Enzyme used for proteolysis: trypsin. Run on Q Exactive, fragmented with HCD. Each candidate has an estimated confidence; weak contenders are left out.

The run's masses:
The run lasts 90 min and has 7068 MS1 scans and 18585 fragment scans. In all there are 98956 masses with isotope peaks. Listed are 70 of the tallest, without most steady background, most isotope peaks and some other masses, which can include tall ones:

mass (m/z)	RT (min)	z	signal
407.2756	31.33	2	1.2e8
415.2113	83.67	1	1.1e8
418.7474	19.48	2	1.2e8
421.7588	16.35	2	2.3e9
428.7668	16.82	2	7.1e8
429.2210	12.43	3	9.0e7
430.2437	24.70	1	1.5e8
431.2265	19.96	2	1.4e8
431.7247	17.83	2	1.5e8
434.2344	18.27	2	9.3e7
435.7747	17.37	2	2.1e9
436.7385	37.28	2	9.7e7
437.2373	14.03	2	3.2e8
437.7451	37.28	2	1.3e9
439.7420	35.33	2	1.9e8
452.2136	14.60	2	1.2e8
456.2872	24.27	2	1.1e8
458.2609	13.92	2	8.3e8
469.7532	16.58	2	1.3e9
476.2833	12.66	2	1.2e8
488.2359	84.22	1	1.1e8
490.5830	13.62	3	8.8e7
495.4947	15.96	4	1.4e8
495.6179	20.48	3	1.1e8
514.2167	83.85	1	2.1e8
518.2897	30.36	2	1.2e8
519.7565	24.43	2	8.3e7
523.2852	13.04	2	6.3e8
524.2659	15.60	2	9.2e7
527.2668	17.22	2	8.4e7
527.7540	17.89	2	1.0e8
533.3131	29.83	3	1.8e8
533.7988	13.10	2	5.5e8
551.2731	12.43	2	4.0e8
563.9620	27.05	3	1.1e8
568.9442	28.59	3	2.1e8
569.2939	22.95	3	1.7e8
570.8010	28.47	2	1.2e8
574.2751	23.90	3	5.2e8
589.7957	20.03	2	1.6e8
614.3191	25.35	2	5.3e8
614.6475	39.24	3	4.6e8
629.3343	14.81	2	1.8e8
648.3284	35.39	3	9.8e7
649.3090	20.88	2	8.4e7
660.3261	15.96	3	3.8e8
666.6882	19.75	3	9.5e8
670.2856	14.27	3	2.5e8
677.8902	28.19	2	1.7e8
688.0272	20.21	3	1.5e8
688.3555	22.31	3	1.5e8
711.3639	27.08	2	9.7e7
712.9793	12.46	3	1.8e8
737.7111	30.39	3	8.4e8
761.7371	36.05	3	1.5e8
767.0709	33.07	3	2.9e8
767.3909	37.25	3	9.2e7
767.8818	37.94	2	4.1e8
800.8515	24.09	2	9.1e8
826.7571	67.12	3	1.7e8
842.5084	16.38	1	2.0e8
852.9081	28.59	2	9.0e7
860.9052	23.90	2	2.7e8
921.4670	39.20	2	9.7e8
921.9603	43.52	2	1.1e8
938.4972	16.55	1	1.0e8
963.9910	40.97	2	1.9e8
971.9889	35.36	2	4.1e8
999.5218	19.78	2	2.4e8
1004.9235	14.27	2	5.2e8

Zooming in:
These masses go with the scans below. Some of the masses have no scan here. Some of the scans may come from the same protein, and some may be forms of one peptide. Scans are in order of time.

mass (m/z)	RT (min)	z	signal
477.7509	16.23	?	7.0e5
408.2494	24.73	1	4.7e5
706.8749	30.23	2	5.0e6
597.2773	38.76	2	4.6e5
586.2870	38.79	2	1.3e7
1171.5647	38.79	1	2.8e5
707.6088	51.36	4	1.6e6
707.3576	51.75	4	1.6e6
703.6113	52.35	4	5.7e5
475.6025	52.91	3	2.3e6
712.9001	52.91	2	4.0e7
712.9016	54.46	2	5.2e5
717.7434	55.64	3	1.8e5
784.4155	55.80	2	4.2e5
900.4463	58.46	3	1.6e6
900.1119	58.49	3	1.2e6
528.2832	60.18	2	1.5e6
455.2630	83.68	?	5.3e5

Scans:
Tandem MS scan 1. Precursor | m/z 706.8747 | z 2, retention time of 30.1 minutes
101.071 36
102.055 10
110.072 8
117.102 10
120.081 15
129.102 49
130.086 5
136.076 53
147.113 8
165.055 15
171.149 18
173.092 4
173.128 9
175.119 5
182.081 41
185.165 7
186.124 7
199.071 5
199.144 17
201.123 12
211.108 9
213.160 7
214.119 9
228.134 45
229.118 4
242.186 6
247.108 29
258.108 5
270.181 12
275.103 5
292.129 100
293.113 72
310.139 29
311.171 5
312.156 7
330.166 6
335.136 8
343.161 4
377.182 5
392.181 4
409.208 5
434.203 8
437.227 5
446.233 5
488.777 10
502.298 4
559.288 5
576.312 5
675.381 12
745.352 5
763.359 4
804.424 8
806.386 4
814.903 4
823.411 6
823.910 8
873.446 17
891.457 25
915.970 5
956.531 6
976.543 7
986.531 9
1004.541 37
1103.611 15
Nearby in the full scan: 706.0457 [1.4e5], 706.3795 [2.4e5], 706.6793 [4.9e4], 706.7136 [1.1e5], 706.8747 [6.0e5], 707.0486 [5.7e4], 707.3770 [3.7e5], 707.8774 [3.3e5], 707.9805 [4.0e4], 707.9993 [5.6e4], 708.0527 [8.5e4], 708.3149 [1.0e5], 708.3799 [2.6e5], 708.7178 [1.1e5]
Proposed sequence: LKGYNVESIVQY (confidence 99%)
Protein: Adenine phosphoribosyltransferase (apt, A3DF48, Acetivibrio thermocellus)
Labelled peaks: 292.129 -> y2-H2O | 293.113 -> y2-NH3 | 136.076 -> immonium Y | 182.081 -> y1 | 1004.541 -> b9 | 101.071 -> immonium Q | 310.139 -> y2 | 891.457 -> b8 | 873.446 -> b8-H2O | 1103.611 -> b10 | 675.381 -> b6 | 102.055 -> immonium E | 986.531 -> b9-H2O | 434.203 -> GYNV internal | 804.424 -> b7 | 335.136 -> GYN internal | 312.156 -> ESI-H2O internal | 976.543 -> a9 | 242.186 -> b2 | 330.166 -> ESI internal | 559.288 -> b5-NH3 | 437.227 -> b8-H2O++ | 409.208 -> y3 | 576.312 -> b5 | 446.233 -> b8++ | 377.182 -> YNV internal | 343.161 -> NVE internal | 392.181 -> y3-NH3

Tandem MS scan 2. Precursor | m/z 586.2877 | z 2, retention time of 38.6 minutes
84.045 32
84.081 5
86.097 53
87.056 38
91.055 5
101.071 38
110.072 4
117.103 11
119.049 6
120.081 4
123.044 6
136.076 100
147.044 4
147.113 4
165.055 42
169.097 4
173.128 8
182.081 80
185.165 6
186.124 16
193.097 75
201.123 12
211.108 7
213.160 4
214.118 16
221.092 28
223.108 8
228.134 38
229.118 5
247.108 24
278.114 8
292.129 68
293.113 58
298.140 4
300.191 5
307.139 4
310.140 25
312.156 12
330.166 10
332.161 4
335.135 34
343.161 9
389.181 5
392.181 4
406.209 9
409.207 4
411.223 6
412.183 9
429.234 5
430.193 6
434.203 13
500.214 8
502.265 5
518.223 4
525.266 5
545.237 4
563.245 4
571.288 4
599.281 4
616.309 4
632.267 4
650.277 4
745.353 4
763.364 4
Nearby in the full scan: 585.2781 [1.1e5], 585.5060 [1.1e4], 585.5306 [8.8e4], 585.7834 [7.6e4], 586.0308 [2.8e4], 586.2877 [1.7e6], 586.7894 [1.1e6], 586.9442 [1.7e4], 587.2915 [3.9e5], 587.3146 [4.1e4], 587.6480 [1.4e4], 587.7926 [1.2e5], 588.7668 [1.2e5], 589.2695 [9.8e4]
Relative to scan 1, the neutral mass is about 241.17 Da lighter. Shared peaks include that scan's y1, y2 and y3. Shifted by that mass: that scan's b5 to 335.135 (b3 here), b6 to 434.203 (b4 here), b7 to 563.245 (b5 here), b8 to 650.277 (b6 here), b9 to 763.364 (b7 here).
Proposed sequence: GYNVESIVQY (confidence 99%)
Protein: Adenine phosphoribosyltransferase (apt, A3DF48, Acetivibrio thermocellus)
Labelled peaks: 136.076 -> immonium Y | 182.081 -> y1 | 193.097 -> a2 | 292.129 -> y2-H2O | 293.113 -> y2-NH3 | 86.097 -> immonium L/I | 101.071 -> immonium Q | 228.134 -> VQ internal | 87.056 -> immonium N | 335.135 -> b3 | 84.045 -> immonium E-H2O | 221.092 -> b2 | 310.140 -> y2 | 186.124 -> NV-CO internal | 214.118 -> NV internal | 434.203 -> b4 | 201.123 -> SI internal | 312.156 -> ESI-H2O internal | 330.166 -> ESI internal | 343.161 -> NVE internal | 406.209 -> a4 | 173.128 -> SI-CO internal | 278.114 -> YN internal | 211.108 -> VE-H2O internal | 185.165 -> IV-CO internal | 430.193 -> NVES internal | 429.234 -> VESI internal | 229.118 -> VE internal | 300.191 -> SIV internal | 563.245 -> b5 | 213.160 -> IV internal | 307.139 -> a3 | 409.207 -> y3 | 545.237 -> b5-H2O | 632.267 -> b6-H2O | 650.277 -> b6 | 763.364 -> b7 | 745.353 -> b7-H2O | 392.181 -> y3-NH3

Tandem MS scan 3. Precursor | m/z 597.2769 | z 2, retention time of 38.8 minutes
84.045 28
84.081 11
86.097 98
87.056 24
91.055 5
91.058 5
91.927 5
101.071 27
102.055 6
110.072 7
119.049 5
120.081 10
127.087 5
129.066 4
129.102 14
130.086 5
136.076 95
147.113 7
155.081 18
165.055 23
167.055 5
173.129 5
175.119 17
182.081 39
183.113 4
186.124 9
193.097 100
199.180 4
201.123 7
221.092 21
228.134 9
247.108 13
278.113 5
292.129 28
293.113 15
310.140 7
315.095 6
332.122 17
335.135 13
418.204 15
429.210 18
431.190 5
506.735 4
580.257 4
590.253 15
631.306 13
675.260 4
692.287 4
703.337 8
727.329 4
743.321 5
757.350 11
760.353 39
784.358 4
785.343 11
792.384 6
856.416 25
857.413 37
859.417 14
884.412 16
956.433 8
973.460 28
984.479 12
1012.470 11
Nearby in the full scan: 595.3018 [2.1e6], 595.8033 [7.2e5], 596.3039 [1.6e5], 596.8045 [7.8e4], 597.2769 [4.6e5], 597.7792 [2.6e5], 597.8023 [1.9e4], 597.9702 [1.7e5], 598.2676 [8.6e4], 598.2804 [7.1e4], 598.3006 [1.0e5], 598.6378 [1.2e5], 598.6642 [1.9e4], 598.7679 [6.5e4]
Against scan 2, the neutral mass is about 21.98 Da heavier. The peaks in common include scan 2's b2, b3, y1 and y2. Moved by the same mass: scan 2's b7 to 785.343.
Proposed sequence: GYNVESIVQY with a sodium ion in place of a proton (+21.982 Da); the site is not settled (confidence 85%)
Protein: Adenine phosphoribosyltransferase (apt, A3DF48, Acetivibrio thermocellus)
Labelled peaks: 193.097 -> a2 | 86.097 -> immonium L/I | 136.076 -> immonium Y | 182.081 -> y1 | 760.353 -> y6 | 292.129 -> y2-H2O | 973.460 -> y8 | 84.045 -> immonium Q-NH3 | 101.071 -> immonium Q | 856.416 -> a8 | 87.056 -> immonium N | 221.092 -> b2 | 884.412 -> b8 | 293.113 -> y2-NH3 | 859.417 -> y7 | 335.135 -> b3 | 984.479 -> a9 | 1012.470 -> b9 | 785.343 -> b7 | 757.350 -> a7 | 228.134 -> VQ internal | 956.433 -> y8-NH3 | 201.123 -> SI internal | 310.140 -> y2 | 173.129 -> SI-CO internal | 278.113 -> YN internal | 743.321 -> y6-NH3 | 183.113 -> SI-H2O internal

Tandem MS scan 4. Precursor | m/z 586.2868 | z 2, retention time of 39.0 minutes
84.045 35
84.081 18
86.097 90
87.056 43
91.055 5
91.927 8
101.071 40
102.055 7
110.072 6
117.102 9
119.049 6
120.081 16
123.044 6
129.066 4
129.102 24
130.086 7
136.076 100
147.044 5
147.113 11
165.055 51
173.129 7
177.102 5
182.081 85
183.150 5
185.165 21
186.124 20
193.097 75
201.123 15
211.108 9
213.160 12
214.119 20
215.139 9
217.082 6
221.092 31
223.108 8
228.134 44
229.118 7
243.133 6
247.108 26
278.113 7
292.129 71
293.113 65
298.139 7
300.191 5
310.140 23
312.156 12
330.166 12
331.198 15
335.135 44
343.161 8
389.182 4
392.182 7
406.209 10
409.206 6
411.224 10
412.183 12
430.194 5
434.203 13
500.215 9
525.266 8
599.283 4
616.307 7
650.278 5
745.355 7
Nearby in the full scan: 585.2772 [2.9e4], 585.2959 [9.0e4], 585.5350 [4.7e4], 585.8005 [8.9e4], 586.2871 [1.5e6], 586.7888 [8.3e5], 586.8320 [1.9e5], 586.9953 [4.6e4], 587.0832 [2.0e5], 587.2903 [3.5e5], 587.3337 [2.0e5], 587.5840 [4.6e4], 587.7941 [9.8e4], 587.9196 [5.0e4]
Same precursor as scan 2 and at about the same time. Recurring here: that scan's b2, b3, b4, b6, y1, y2 and y3.
Proposed sequence: GYNVESIVQY (confidence 99%)
Protein: Adenine phosphoribosyltransferase (apt, A3DF48, Acetivibrio thermocellus)
Labelled peaks: 136.076 -> immonium Y | 86.097 -> immonium L/I | 182.081 -> y1 | 193.097 -> a2 | 292.129 -> y2-H2O | 293.113 -> y2-NH3 | 228.134 -> VQ internal | 335.135 -> b3 | 87.056 -> immonium N | 101.071 -> immonium Q | 84.045 -> immonium E-H2O | 221.092 -> b2 | 310.140 -> y2 | 185.165 -> IV-CO internal | 214.119 -> NV internal | 186.124 -> NV-CO internal | 201.123 -> SI internal | 434.203 -> b4 | 312.156 -> ESI-H2O internal | 213.160 -> IV internal | 330.166 -> ESI internal | 406.209 -> a4 | 211.108 -> VE-H2O internal | 343.161 -> NVE internal | 229.118 -> VE internal | 102.055 -> immonium E | 173.129 -> SI-CO internal | 745.355 -> b7-H2O | 278.113 -> YN internal | 392.182 -> y3-NH3 | 409.206 -> y3 | 217.082 -> ES internal | 430.194 -> NVES internal | 300.191 -> SIV internal | 650.278 -> b6

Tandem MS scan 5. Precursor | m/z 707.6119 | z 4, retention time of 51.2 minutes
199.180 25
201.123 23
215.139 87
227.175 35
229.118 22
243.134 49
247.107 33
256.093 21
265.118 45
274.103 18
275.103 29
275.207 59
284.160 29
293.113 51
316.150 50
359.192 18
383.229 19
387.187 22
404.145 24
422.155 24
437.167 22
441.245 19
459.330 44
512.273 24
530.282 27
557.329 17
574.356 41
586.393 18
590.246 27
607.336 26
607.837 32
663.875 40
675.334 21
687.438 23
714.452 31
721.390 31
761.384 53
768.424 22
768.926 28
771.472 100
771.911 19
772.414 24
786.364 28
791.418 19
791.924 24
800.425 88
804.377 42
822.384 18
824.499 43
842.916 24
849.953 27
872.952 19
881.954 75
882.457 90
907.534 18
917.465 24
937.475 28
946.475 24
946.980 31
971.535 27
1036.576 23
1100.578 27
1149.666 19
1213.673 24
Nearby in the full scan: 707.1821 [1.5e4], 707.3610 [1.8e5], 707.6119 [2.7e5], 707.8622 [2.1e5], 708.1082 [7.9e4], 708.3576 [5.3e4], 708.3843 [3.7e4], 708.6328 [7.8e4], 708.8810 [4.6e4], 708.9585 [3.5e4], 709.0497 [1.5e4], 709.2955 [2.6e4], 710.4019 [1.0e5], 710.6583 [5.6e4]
Proposed sequence: TISVEYELEYGTDILEM(+15.99)HIDAIKK via the M+1 peak (confidence 99%)
Protein: Adenine phosphoribosyltransferase (apt, A3DF48, Acetivibrio thermocellus)
Labelled peaks: 882.457 -> y15++ 13C | 800.425 -> y14++ | 215.139 -> b2 | 881.954 -> y15++ | 275.207 -> y2 | 293.113 -> EY internal | 316.150 -> SVE internal | 243.134 -> EL internal | 265.118 -> EY-CO internal | 459.330 -> y4 | 824.499 -> y7 | 804.377 -> b7-H2O | 574.356 -> y5 | 663.875 -> y11++ | 227.175 -> IL internal | 607.837 -> y10++ 13C | 721.390 -> y12++ | 946.980 -> y16++ 13C | 275.103 -> EY-H2O internal | 284.160 -> b3-H2O | 937.475 -> y16-H2O++ | 768.926 -> y14-CH4SO++ 13C | 530.282 -> b5 | 1100.578 -> y9 | 971.535 -> y8 | 849.953 -> y15-CH4SO++ | 607.336 -> y10++ | 199.180 -> IL-CO internal | 422.155 -> EYE internal | 791.924 -> y14-H2O++ 13C | 772.414 -> y13++ 13C | 404.145 -> EYE-H2O internal | 946.475 -> y16++ | 917.465 -> b8-H2O | 512.273 -> b5-H2O | 201.123 -> IS internal | 1036.576 -> y9-CH4SO | 687.438 -> y6 | 229.118 -> VE internal | 437.167 -> YGTD internal | 387.187 -> GTDI internal | 768.424 -> y14-CH4SO++ | 675.334 -> b6-H2O | 256.093 -> GTD-H2O internal | 771.911 -> y13++ | 383.229 -> b4-H2O | 872.952 -> y15-H2O++ | 1149.666 -> y10-CH4SO | 791.418 -> y14-H2O++ | 822.384 -> b7 | 907.534 -> y8-CH4SO | 274.103 -> GTD internal | 557.329 -> y5-NH3

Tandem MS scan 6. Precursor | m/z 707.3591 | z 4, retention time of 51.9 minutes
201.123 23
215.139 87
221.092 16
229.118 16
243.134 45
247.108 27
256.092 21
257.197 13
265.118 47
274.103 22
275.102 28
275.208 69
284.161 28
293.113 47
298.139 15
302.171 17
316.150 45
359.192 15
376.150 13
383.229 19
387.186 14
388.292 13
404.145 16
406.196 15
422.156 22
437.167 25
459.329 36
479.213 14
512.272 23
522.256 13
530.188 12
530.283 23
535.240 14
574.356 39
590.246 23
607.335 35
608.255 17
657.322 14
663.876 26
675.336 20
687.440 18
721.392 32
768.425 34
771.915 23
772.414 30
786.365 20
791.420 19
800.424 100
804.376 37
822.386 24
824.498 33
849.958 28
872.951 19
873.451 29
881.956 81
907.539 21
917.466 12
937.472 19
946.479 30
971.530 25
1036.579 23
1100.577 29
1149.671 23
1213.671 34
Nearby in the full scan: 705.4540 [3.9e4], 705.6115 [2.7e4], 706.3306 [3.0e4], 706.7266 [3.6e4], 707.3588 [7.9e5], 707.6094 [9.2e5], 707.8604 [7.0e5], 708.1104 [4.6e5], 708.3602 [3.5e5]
Proposed sequence: TISVEYELEYGTDILEM(+15.99)HIDAIKK (confidence 99%)
Protein: Adenine phosphoribosyltransferase (apt, A3DF48, Acetivibrio thermocellus)
Labelled peaks: 800.424 -> y14++ | 215.139 -> b2 | 881.956 -> y15++ | 275.208 -> y2 | 293.113 -> EY internal | 265.118 -> EY-CO internal | 243.134 -> EL internal | 316.150 -> SVE internal | 574.356 -> y5 | 804.376 -> b7-H2O | 459.329 -> y4 | 607.335 -> y10++ | 1213.671 -> y10 | 768.425 -> y14-CH4SO++ | 824.498 -> y7 | 721.392 -> y12++ | 946.479 -> y16++ | 772.414 -> y13++ 13C | 1100.577 -> y9 | 873.451 -> y15-NH3++ | 849.958 -> y15-CH4SO++ | 275.102 -> EY-H2O internal | 284.161 -> b3-H2O | 663.876 -> y11++ | 437.167 -> YGTD internal | 971.530 -> y8 | 822.386 -> b7 | 771.915 -> y13++ | 1036.579 -> y9-CH4SO | 201.123 -> IS internal | 530.283 -> b5 | 512.272 -> b5-H2O | 274.103 -> GTD internal | 422.156 -> EYE internal | 256.092 -> GTD-H2O internal | 907.539 -> y8-CH4SO | 675.336 -> b6-H2O | 872.951 -> y15-H2O++ | 937.472 -> y16-H2O++ | 383.229 -> b4-H2O | 791.420 -> y14-H2O++ | 687.440 -> y6 | 302.171 -> b3 | 221.092 -> YG internal | 404.145 -> EYE-H2O internal | 229.118 -> VE internal | 406.196 -> YEL internal | 298.139 -> SVE-H2O internal | 535.240 -> EYEL internal | 387.186 -> GTDI internal | 479.213 -> SVEY internal | 388.292 -> y3 | 257.197 -> y2-H2O | 917.466 -> b8-H2O

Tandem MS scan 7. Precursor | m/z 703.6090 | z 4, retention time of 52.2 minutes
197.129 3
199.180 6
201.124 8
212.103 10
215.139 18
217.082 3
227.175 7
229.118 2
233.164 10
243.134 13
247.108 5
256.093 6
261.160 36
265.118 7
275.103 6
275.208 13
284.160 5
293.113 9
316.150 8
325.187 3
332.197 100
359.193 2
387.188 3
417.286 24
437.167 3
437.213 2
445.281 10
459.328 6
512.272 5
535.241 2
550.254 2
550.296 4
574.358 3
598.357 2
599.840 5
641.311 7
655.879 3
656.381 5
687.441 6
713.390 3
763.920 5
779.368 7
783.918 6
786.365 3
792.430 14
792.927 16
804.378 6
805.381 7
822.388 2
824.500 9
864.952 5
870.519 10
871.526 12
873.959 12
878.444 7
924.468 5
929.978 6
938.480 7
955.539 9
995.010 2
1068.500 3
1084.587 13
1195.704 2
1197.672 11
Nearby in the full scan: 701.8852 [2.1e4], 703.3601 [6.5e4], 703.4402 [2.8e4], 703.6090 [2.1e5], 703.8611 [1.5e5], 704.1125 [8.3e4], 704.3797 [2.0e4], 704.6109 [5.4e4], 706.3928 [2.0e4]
Proposed sequence: TISVEYELEYGTDILEMHIDAIKK via the M+1 peak (confidence 99%)
Protein: Adenine phosphoribosyltransferase (apt, A3DF48, Acetivibrio thermocellus)
Labelled peaks: 215.139 -> b2 | 792.927 -> y14++ 13C | 792.430 -> y14++ | 1084.587 -> y9 | 275.208 -> y2 | 873.959 -> y15++ | 1197.672 -> y10 | 824.500 -> y7 | 955.539 -> y8 | 316.150 -> SVE internal | 938.480 -> y16++ | 805.381 -> b7-H2O 13C | 804.378 -> b7-H2O | 783.918 -> y14-NH3++ | 459.328 -> y4 | 687.441 -> y6 | 512.272 -> b5-H2O | 284.160 -> b3-H2O | 656.381 -> y11++ 13C | 864.952 -> y15-H2O++ | 763.920 -> y13++ | 197.129 -> b2-H2O | 387.188 -> GTDI internal | 437.167 -> YGTD internal | 713.390 -> y12++ | 655.879 -> y11++ | 574.358 -> y5 | 822.388 -> b7 | 535.241 -> EYEL internal | 437.213 -> HIDA internal

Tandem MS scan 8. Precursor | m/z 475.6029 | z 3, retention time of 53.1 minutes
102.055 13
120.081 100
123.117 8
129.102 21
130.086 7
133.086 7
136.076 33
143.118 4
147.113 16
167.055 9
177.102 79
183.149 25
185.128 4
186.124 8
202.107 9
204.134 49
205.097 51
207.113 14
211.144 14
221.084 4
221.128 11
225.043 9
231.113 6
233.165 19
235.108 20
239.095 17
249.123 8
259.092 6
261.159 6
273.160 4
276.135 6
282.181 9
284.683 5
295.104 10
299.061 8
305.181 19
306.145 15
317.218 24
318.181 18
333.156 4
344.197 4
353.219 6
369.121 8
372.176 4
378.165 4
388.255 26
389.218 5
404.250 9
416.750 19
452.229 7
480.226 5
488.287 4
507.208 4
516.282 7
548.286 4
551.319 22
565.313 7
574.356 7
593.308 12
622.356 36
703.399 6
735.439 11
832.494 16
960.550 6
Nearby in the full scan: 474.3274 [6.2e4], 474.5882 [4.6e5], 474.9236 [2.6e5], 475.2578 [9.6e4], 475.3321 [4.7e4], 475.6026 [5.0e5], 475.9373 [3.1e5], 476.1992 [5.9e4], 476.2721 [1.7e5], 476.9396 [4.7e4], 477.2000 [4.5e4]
Proposed sequence: GFIFGAPLAYALGK (confidence 99%)
Protein: Adenine phosphoribosyltransferase (apt, A3DF48, Acetivibrio thermocellus)
Labelled peaks: 120.081 -> immonium F | 177.102 -> a2 | 205.097 -> b2 | 204.134 -> y2 | 622.356 -> y6 | 136.076 -> immonium Y | 388.255 -> y4 | 183.149 -> PL-CO internal | 317.218 -> y3 | 551.319 -> y5 | 129.102 -> y1-H2O | 235.108 -> AY internal | 233.165 -> FI-CO internal | 416.750 -> y8++ | 318.181 -> b3 | 147.113 -> y1 | 832.494 -> y8 | 306.145 -> AYA internal | 211.144 -> PL internal | 207.113 -> AY-CO internal | 593.308 -> b6 | 735.439 -> y7 | 282.181 -> APL internal | 186.124 -> y2-H2O | 565.313 -> a6 | 130.086 -> y1-NH3 | 516.282 -> PLAYA internal | 261.159 -> FI internal | 960.550 -> y10 | 276.135 -> FGA internal | 353.219 -> APLA internal | 389.218 -> IFGA internal | 185.128 -> LA internal

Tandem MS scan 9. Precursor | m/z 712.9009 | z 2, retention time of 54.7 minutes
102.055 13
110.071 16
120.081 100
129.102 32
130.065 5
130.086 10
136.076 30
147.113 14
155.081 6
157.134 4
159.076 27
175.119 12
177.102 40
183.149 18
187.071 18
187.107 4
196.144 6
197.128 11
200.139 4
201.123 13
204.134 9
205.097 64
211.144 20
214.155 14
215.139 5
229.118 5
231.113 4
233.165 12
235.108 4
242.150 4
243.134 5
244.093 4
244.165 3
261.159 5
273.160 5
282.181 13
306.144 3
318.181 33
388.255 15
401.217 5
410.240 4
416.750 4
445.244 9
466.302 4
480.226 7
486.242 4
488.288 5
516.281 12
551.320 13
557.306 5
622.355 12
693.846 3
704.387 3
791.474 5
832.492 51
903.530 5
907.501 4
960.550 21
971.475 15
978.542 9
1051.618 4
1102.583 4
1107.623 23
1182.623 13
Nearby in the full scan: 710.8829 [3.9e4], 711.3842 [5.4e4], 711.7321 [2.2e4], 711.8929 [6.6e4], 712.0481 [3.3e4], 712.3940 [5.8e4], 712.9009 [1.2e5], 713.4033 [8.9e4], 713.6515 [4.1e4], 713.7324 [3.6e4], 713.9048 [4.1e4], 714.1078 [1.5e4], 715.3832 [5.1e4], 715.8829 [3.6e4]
The same neutral mass as scan 8, at another charge, but 2 min later. The peaks in common include scan 8's y1, y2, y4, y5, y6, y8, y8++ and y10.
Proposed sequence: GFIFGAPLAYALGK (confidence 99%)
Protein: Adenine phosphoribosyltransferase (apt, A3DF48, Acetivibrio thermocellus)
Labelled peaks: 120.081 -> immonium F | 205.097 -> b2 | 832.492 -> y8 | 177.102 -> a2 | 318.181 -> b3 | 129.102 -> y1-H2O | 136.076 -> immonium Y | 1107.623 -> y11 | 960.550 -> y10 | 211.144 -> PL internal | 183.149 -> PL-CO internal | 388.255 -> y4 | 147.113 -> y1 | 551.320 -> y5 | 282.181 -> APL internal | 622.355 -> y6 | 516.281 -> PLAYA internal | 233.165 -> FI-CO internal | 130.086 -> y1-NH3 | 445.244 -> PLAY internal | 204.134 -> y2 | 903.530 -> y9 | 261.159 -> FI internal | 416.750 -> y8++ | 242.150 -> ALG internal | 235.108 -> AY internal | 187.107 -> y2-NH3 | 306.144 -> AYA internal | 704.387 -> precursor-NH3++

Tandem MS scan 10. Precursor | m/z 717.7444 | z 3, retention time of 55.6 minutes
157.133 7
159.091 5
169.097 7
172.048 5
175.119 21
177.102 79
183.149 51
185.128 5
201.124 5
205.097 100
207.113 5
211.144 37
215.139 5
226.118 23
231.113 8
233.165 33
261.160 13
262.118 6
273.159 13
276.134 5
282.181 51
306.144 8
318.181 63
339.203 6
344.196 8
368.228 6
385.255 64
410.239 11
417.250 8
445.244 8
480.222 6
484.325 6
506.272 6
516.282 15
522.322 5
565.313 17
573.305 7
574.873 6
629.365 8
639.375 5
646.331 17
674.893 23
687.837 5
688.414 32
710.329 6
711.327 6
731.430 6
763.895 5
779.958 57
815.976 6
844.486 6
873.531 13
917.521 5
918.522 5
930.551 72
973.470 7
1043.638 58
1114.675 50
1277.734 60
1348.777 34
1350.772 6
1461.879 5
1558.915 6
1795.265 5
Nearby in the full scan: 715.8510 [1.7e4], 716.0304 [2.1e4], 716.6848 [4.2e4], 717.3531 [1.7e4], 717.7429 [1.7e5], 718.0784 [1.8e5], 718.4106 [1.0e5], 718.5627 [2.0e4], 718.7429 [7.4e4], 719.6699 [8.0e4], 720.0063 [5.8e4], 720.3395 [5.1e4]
Against scan 9, the neutral mass is about 726.42 Da heavier. Recurring here: scan 9's b2 and b3. Moved by the same mass: scan 9's y1 to 873.531 (y7 here), y2 to 930.551 (y8 here), y4 to 1114.675 (y10 here), y5 to 1277.734 (y11 here), y6 to 1348.777 (y12 here).
Proposed sequence: GFIFGAPLAYALGK(+57.02)GFVPIR (confidence 75%)
Protein: Adenine phosphoribosyltransferase (apt, A3DF48, Acetivibrio thermocellus), if the peptide is right
Labelled peaks: 205.097 -> b2 | 177.102 -> a2 | 930.551 -> y8 | 385.255 -> y3 | 318.181 -> b3 | 1277.734 -> y11 | 1043.638 -> y9 | 779.958 -> y14++ | 183.149 -> PL-CO internal | 282.181 -> APL internal | 1114.675 -> y10 | 211.144 -> PL internal | 1348.777 -> y12 | 233.165 -> FI-CO internal | 688.414 -> y6 | 226.118 -> GAP internal | 674.893 -> y12++ | 175.119 -> y1 | 516.282 -> PLAYA internal | 261.160 -> FI internal | 873.531 -> y7 | 344.196 -> FVP internal | 445.244 -> PLAY internal | 306.144 -> AYA internal | 629.365 -> PLAYAL internal | 157.133 -> LA-CO internal | 169.097 -> AP internal | 1558.915 -> y14 | 339.203 -> GAPL internal | 368.228 -> y3-NH3 | 484.325 -> y4 | 731.430 -> y13++ | 639.375 -> y11++ | 276.134 -> FGA internal | 185.128 -> LA internal | 917.521 -> y17++ | 522.322 -> y9++

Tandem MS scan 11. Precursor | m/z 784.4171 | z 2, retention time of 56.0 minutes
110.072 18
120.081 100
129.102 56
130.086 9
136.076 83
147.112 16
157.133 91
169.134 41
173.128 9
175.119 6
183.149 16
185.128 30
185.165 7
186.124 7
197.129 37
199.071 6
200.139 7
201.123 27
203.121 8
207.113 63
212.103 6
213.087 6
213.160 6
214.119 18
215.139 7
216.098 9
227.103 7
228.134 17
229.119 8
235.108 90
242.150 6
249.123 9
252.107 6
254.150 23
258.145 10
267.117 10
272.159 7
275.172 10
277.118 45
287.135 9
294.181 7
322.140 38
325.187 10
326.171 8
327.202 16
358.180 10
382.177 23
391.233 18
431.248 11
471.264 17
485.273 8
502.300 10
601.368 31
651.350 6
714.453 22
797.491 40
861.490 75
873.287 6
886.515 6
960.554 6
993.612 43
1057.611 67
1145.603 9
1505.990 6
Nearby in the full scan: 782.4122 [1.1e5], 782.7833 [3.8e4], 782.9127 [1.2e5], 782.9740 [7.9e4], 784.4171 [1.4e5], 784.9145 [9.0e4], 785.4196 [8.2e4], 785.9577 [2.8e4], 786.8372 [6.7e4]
Proposed sequence: SFFEPVPLM(+15.99)LPFK (confidence 99%)
Protein: ATP synthase subunit a (atpB, A3DIM3, Acetivibrio thermocellus)
Labelled peaks: 120.081 -> immonium F | 235.108 -> b2 | 861.490 -> y7 | 1057.611 -> y9 | 207.113 -> a2 | 129.102 -> y1-H2O | 993.612 -> y9-CH4SO | 797.491 -> y7-CH4SO | 382.177 -> b3 | 391.233 -> y3 | 471.264 -> PLM(+15.99)L internal | 147.112 -> y1 | 431.248 -> y7++ | 358.180 -> PLM(+15.99) internal | 130.086 -> y1-NH3 | 326.171 -> EPV internal | 294.181 -> y2 | 960.554 -> y8 | 651.350 -> y5

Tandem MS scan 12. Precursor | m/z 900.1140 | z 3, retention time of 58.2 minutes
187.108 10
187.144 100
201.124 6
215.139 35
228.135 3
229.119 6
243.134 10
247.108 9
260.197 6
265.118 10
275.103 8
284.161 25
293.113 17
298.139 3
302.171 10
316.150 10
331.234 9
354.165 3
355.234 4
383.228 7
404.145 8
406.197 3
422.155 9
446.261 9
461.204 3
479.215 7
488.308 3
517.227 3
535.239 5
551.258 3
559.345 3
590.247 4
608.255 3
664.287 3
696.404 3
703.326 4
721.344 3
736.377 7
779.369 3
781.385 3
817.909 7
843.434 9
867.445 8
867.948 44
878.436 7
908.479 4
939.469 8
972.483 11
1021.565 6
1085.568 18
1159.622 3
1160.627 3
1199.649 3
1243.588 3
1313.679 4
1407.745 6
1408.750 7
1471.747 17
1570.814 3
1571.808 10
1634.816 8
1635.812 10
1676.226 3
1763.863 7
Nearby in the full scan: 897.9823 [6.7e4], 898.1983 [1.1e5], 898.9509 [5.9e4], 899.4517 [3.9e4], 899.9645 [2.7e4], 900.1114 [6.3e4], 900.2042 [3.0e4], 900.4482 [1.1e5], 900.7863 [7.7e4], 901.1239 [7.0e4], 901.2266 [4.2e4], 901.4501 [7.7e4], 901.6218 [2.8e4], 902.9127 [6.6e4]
Compared with scan 6, this peptide measures about 128.09 Da lighter. The peaks in common include scan 6's b2 and b3. Moved by the same mass: scan 6's y3 to 260.197 (y2 here), y4 to 331.234 (y3 here), y5 to 446.261 (y4 here), y6 to 559.345 (y5 here), y7 to 696.404 (y6 here).
Proposed sequence: TISVEYELEYGTDILEM(+15.99)HIDAIK (confidence 99%)
Protein: Adenine phosphoribosyltransferase (apt, A3DF48, Acetivibrio thermocellus)
Labelled peaks: 187.144 -> a2 | 215.139 -> b2 | 284.161 -> b3-H2O | 1085.568 -> y9 | 1471.747 -> y13 | 293.113 -> EY internal | 972.483 -> y8 | 1635.812 -> y14 13C | 243.134 -> EL internal | 302.171 -> b3 | 265.118 -> EY-CO internal | 187.108 -> SV internal | 316.150 -> SVE internal | 446.261 -> y4 | 331.234 -> y3 | 422.155 -> EYE internal | 843.434 -> y7 | 1634.816 -> y14 | 404.145 -> EYE-H2O internal | 275.103 -> EY-H2O internal | 817.909 -> y14++ | 383.228 -> b4-H2O | 1763.863 -> y15 | 736.377 -> y13++ | 1408.750 -> y13-CH4SO 13C | 479.215 -> SVEY internal | 1407.745 -> y13-CH4SO | 229.119 -> VE internal | 201.124 -> IS internal | 260.197 -> y2 | 1021.565 -> y9-CH4SO | 535.239 -> EYEL internal | 908.479 -> y8-CH4SO | 1313.679 -> y11 | 696.404 -> y6 | 1570.814 -> y14-CH4SO | 559.345 -> y5 | 406.197 -> YEL internal | 298.139 -> SVE-H2O internal

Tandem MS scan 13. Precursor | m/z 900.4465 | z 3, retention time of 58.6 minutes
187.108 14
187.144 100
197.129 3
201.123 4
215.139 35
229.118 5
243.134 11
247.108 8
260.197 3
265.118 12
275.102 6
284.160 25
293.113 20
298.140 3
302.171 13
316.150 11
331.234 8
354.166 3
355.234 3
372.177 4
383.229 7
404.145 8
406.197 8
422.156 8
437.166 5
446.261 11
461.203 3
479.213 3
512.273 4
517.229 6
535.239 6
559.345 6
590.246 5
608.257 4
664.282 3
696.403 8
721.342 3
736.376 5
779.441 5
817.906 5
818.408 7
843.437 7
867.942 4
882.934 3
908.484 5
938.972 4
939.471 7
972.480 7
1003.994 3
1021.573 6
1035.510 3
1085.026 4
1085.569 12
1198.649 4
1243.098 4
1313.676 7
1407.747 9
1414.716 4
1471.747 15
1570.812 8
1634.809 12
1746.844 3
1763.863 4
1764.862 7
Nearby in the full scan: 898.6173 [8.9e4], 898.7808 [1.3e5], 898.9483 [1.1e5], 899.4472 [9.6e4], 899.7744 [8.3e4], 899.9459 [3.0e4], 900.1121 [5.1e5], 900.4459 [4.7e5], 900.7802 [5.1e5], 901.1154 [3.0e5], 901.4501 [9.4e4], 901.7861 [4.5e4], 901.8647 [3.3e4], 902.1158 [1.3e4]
Proposed sequence: TISVEYELEYGTDILEM(+15.99)HIDAIK via the M+1 peak (confidence 99%)
Protein: Adenine phosphoribosyltransferase (apt, A3DF48, Acetivibrio thermocellus)
Labelled peaks: 187.144 -> a2 | 215.139 -> b2 | 284.160 -> b3-H2O | 293.113 -> EY internal | 1471.747 -> y13 | 187.108 -> SV internal | 302.171 -> b3 | 1634.809 -> y14 | 265.118 -> EY-CO internal | 1085.569 -> y9 | 243.134 -> EL internal | 316.150 -> SVE internal | 446.261 -> y4 | 1407.747 -> y13-CH4SO | 404.145 -> EYE-H2O internal | 696.403 -> y6 | 1570.812 -> y14-CH4SO | 406.197 -> YEL internal | 331.234 -> y3 | 422.156 -> EYE internal | 383.229 -> b4-H2O | 972.480 -> y8 | 1764.862 -> y15 13C | 939.471 -> y16++ 13C | 818.408 -> y14++ 13C | 1313.676 -> y11 | 843.437 -> y7 | 275.102 -> EY-H2O internal | 559.345 -> y5 | 535.239 -> EYEL internal | 1021.573 -> y9-CH4SO | 817.906 -> y14++ | 229.118 -> VE internal | 908.484 -> y8-CH4SO | 736.376 -> y13++ | 437.166 -> YGTD internal | 779.441 -> y7-CH4SO | 372.177 -> ELE internal | 201.123 -> IS internal | 1198.649 -> y10 | 938.972 -> y16++ | 1763.863 -> y15 | 1414.716 -> y12 | 512.273 -> b5-H2O | 1085.026 -> y18++ | 479.213 -> SVEY internal | 260.197 -> y2 | 354.166 -> ELE-H2O internal | 298.140 -> SVE-H2O internal | 197.129 -> b2-H2O

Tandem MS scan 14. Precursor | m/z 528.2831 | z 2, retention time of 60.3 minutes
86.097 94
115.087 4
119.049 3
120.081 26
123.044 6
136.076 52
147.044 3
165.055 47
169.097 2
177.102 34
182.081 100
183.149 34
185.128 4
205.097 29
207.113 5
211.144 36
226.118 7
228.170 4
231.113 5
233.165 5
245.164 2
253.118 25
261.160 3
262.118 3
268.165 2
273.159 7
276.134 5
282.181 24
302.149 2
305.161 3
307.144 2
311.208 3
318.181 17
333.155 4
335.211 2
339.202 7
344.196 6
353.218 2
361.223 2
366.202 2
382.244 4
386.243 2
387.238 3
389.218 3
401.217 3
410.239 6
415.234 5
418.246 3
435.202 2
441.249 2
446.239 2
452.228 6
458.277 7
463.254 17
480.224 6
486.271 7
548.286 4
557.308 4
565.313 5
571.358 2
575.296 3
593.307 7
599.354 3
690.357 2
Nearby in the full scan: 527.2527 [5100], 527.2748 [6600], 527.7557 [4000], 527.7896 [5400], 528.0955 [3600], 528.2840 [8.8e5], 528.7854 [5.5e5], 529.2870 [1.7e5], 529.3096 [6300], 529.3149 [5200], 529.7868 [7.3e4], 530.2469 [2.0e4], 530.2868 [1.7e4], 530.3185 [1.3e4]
Compared with scan 8, the neutral mass is about 369.24 Da lighter. Shared peaks include that scan's b2, b3 and b6. Moved by the same mass: that scan's y5 to 182.081 (y1 here), y6 to 253.118 (y2 here), y7 to 366.202 (y3 here), y8 to 463.254 (y4 here).
Proposed sequence: GFIFGAPLAY (confidence 99%)
Protein: Adenine phosphoribosyltransferase (apt, A3DF48, Acetivibrio thermocellus)
Labelled peaks: 182.081 -> y1 | 86.097 -> immonium L/I | 136.076 -> immonium Y | 211.144 -> PL internal | 183.149 -> PL-CO internal | 177.102 -> a2 | 205.097 -> b2 | 120.081 -> immonium F | 253.118 -> y2 | 282.181 -> APL internal | 463.254 -> y4 | 318.181 -> b3 | 339.202 -> GAPL internal | 593.307 -> b6 | 226.118 -> GAP internal | 565.313 -> a6 | 276.134 -> FGA internal | 233.165 -> FI-CO internal | 185.128 -> LA internal | 389.218 -> IFGA internal | 261.160 -> FI internal | 575.296 -> b6-H2O | 353.218 -> APLA internal | 366.202 -> y3 | 169.097 -> AP internal | 690.357 -> b7

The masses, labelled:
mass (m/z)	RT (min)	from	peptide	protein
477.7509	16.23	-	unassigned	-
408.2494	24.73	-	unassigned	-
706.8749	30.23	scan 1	LKGYNVESIVQY	apt
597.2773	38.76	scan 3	GYNVESIVQY + a sodium ion in place of a proton (+21.982 Da) (site open)	apt
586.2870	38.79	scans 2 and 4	GYNVESIVQY	apt
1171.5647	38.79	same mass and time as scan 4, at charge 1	GYNVESIVQY	apt
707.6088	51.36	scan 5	TISVEYELEYGTDILEM(+15.99)HIDAIKK via the M+1 peak	apt
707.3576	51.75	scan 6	TISVEYELEYGTDILEM(+15.99)HIDAIKK	apt
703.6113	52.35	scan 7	TISVEYELEYGTDILEMHIDAIKK via the M+1 peak	apt
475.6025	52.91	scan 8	GFIFGAPLAYALGK	apt
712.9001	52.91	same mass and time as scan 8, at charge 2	GFIFGAPLAYALGK	apt
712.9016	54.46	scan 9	GFIFGAPLAYALGK	apt
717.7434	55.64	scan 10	GFIFGAPLAYALGK(+57.02)GFVPIR (uncertain)	apt, if the peptide is right
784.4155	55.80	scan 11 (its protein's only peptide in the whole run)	SFFEPVPLM(+15.99)LPFK	atpB (rests on one peptide)
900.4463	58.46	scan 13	TISVEYELEYGTDILEM(+15.99)HIDAIK via the M+1 peak	apt
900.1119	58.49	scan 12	TISVEYELEYGTDILEM(+15.99)HIDAIK	apt
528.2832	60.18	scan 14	GFIFGAPLAY	apt
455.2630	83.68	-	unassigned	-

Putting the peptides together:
- Scans 1, 2, 3, 4, 5, 6, 7, 8, 9, 12, 13 and 14: 6 peptides of Adenine phosphoribosyltransferase (apt, A3DF48, Acetivibrio thermocellus). These scans cover residues 60-73, 88-111 and 160-171 of its 171 residues. Scan 10 may belong here too.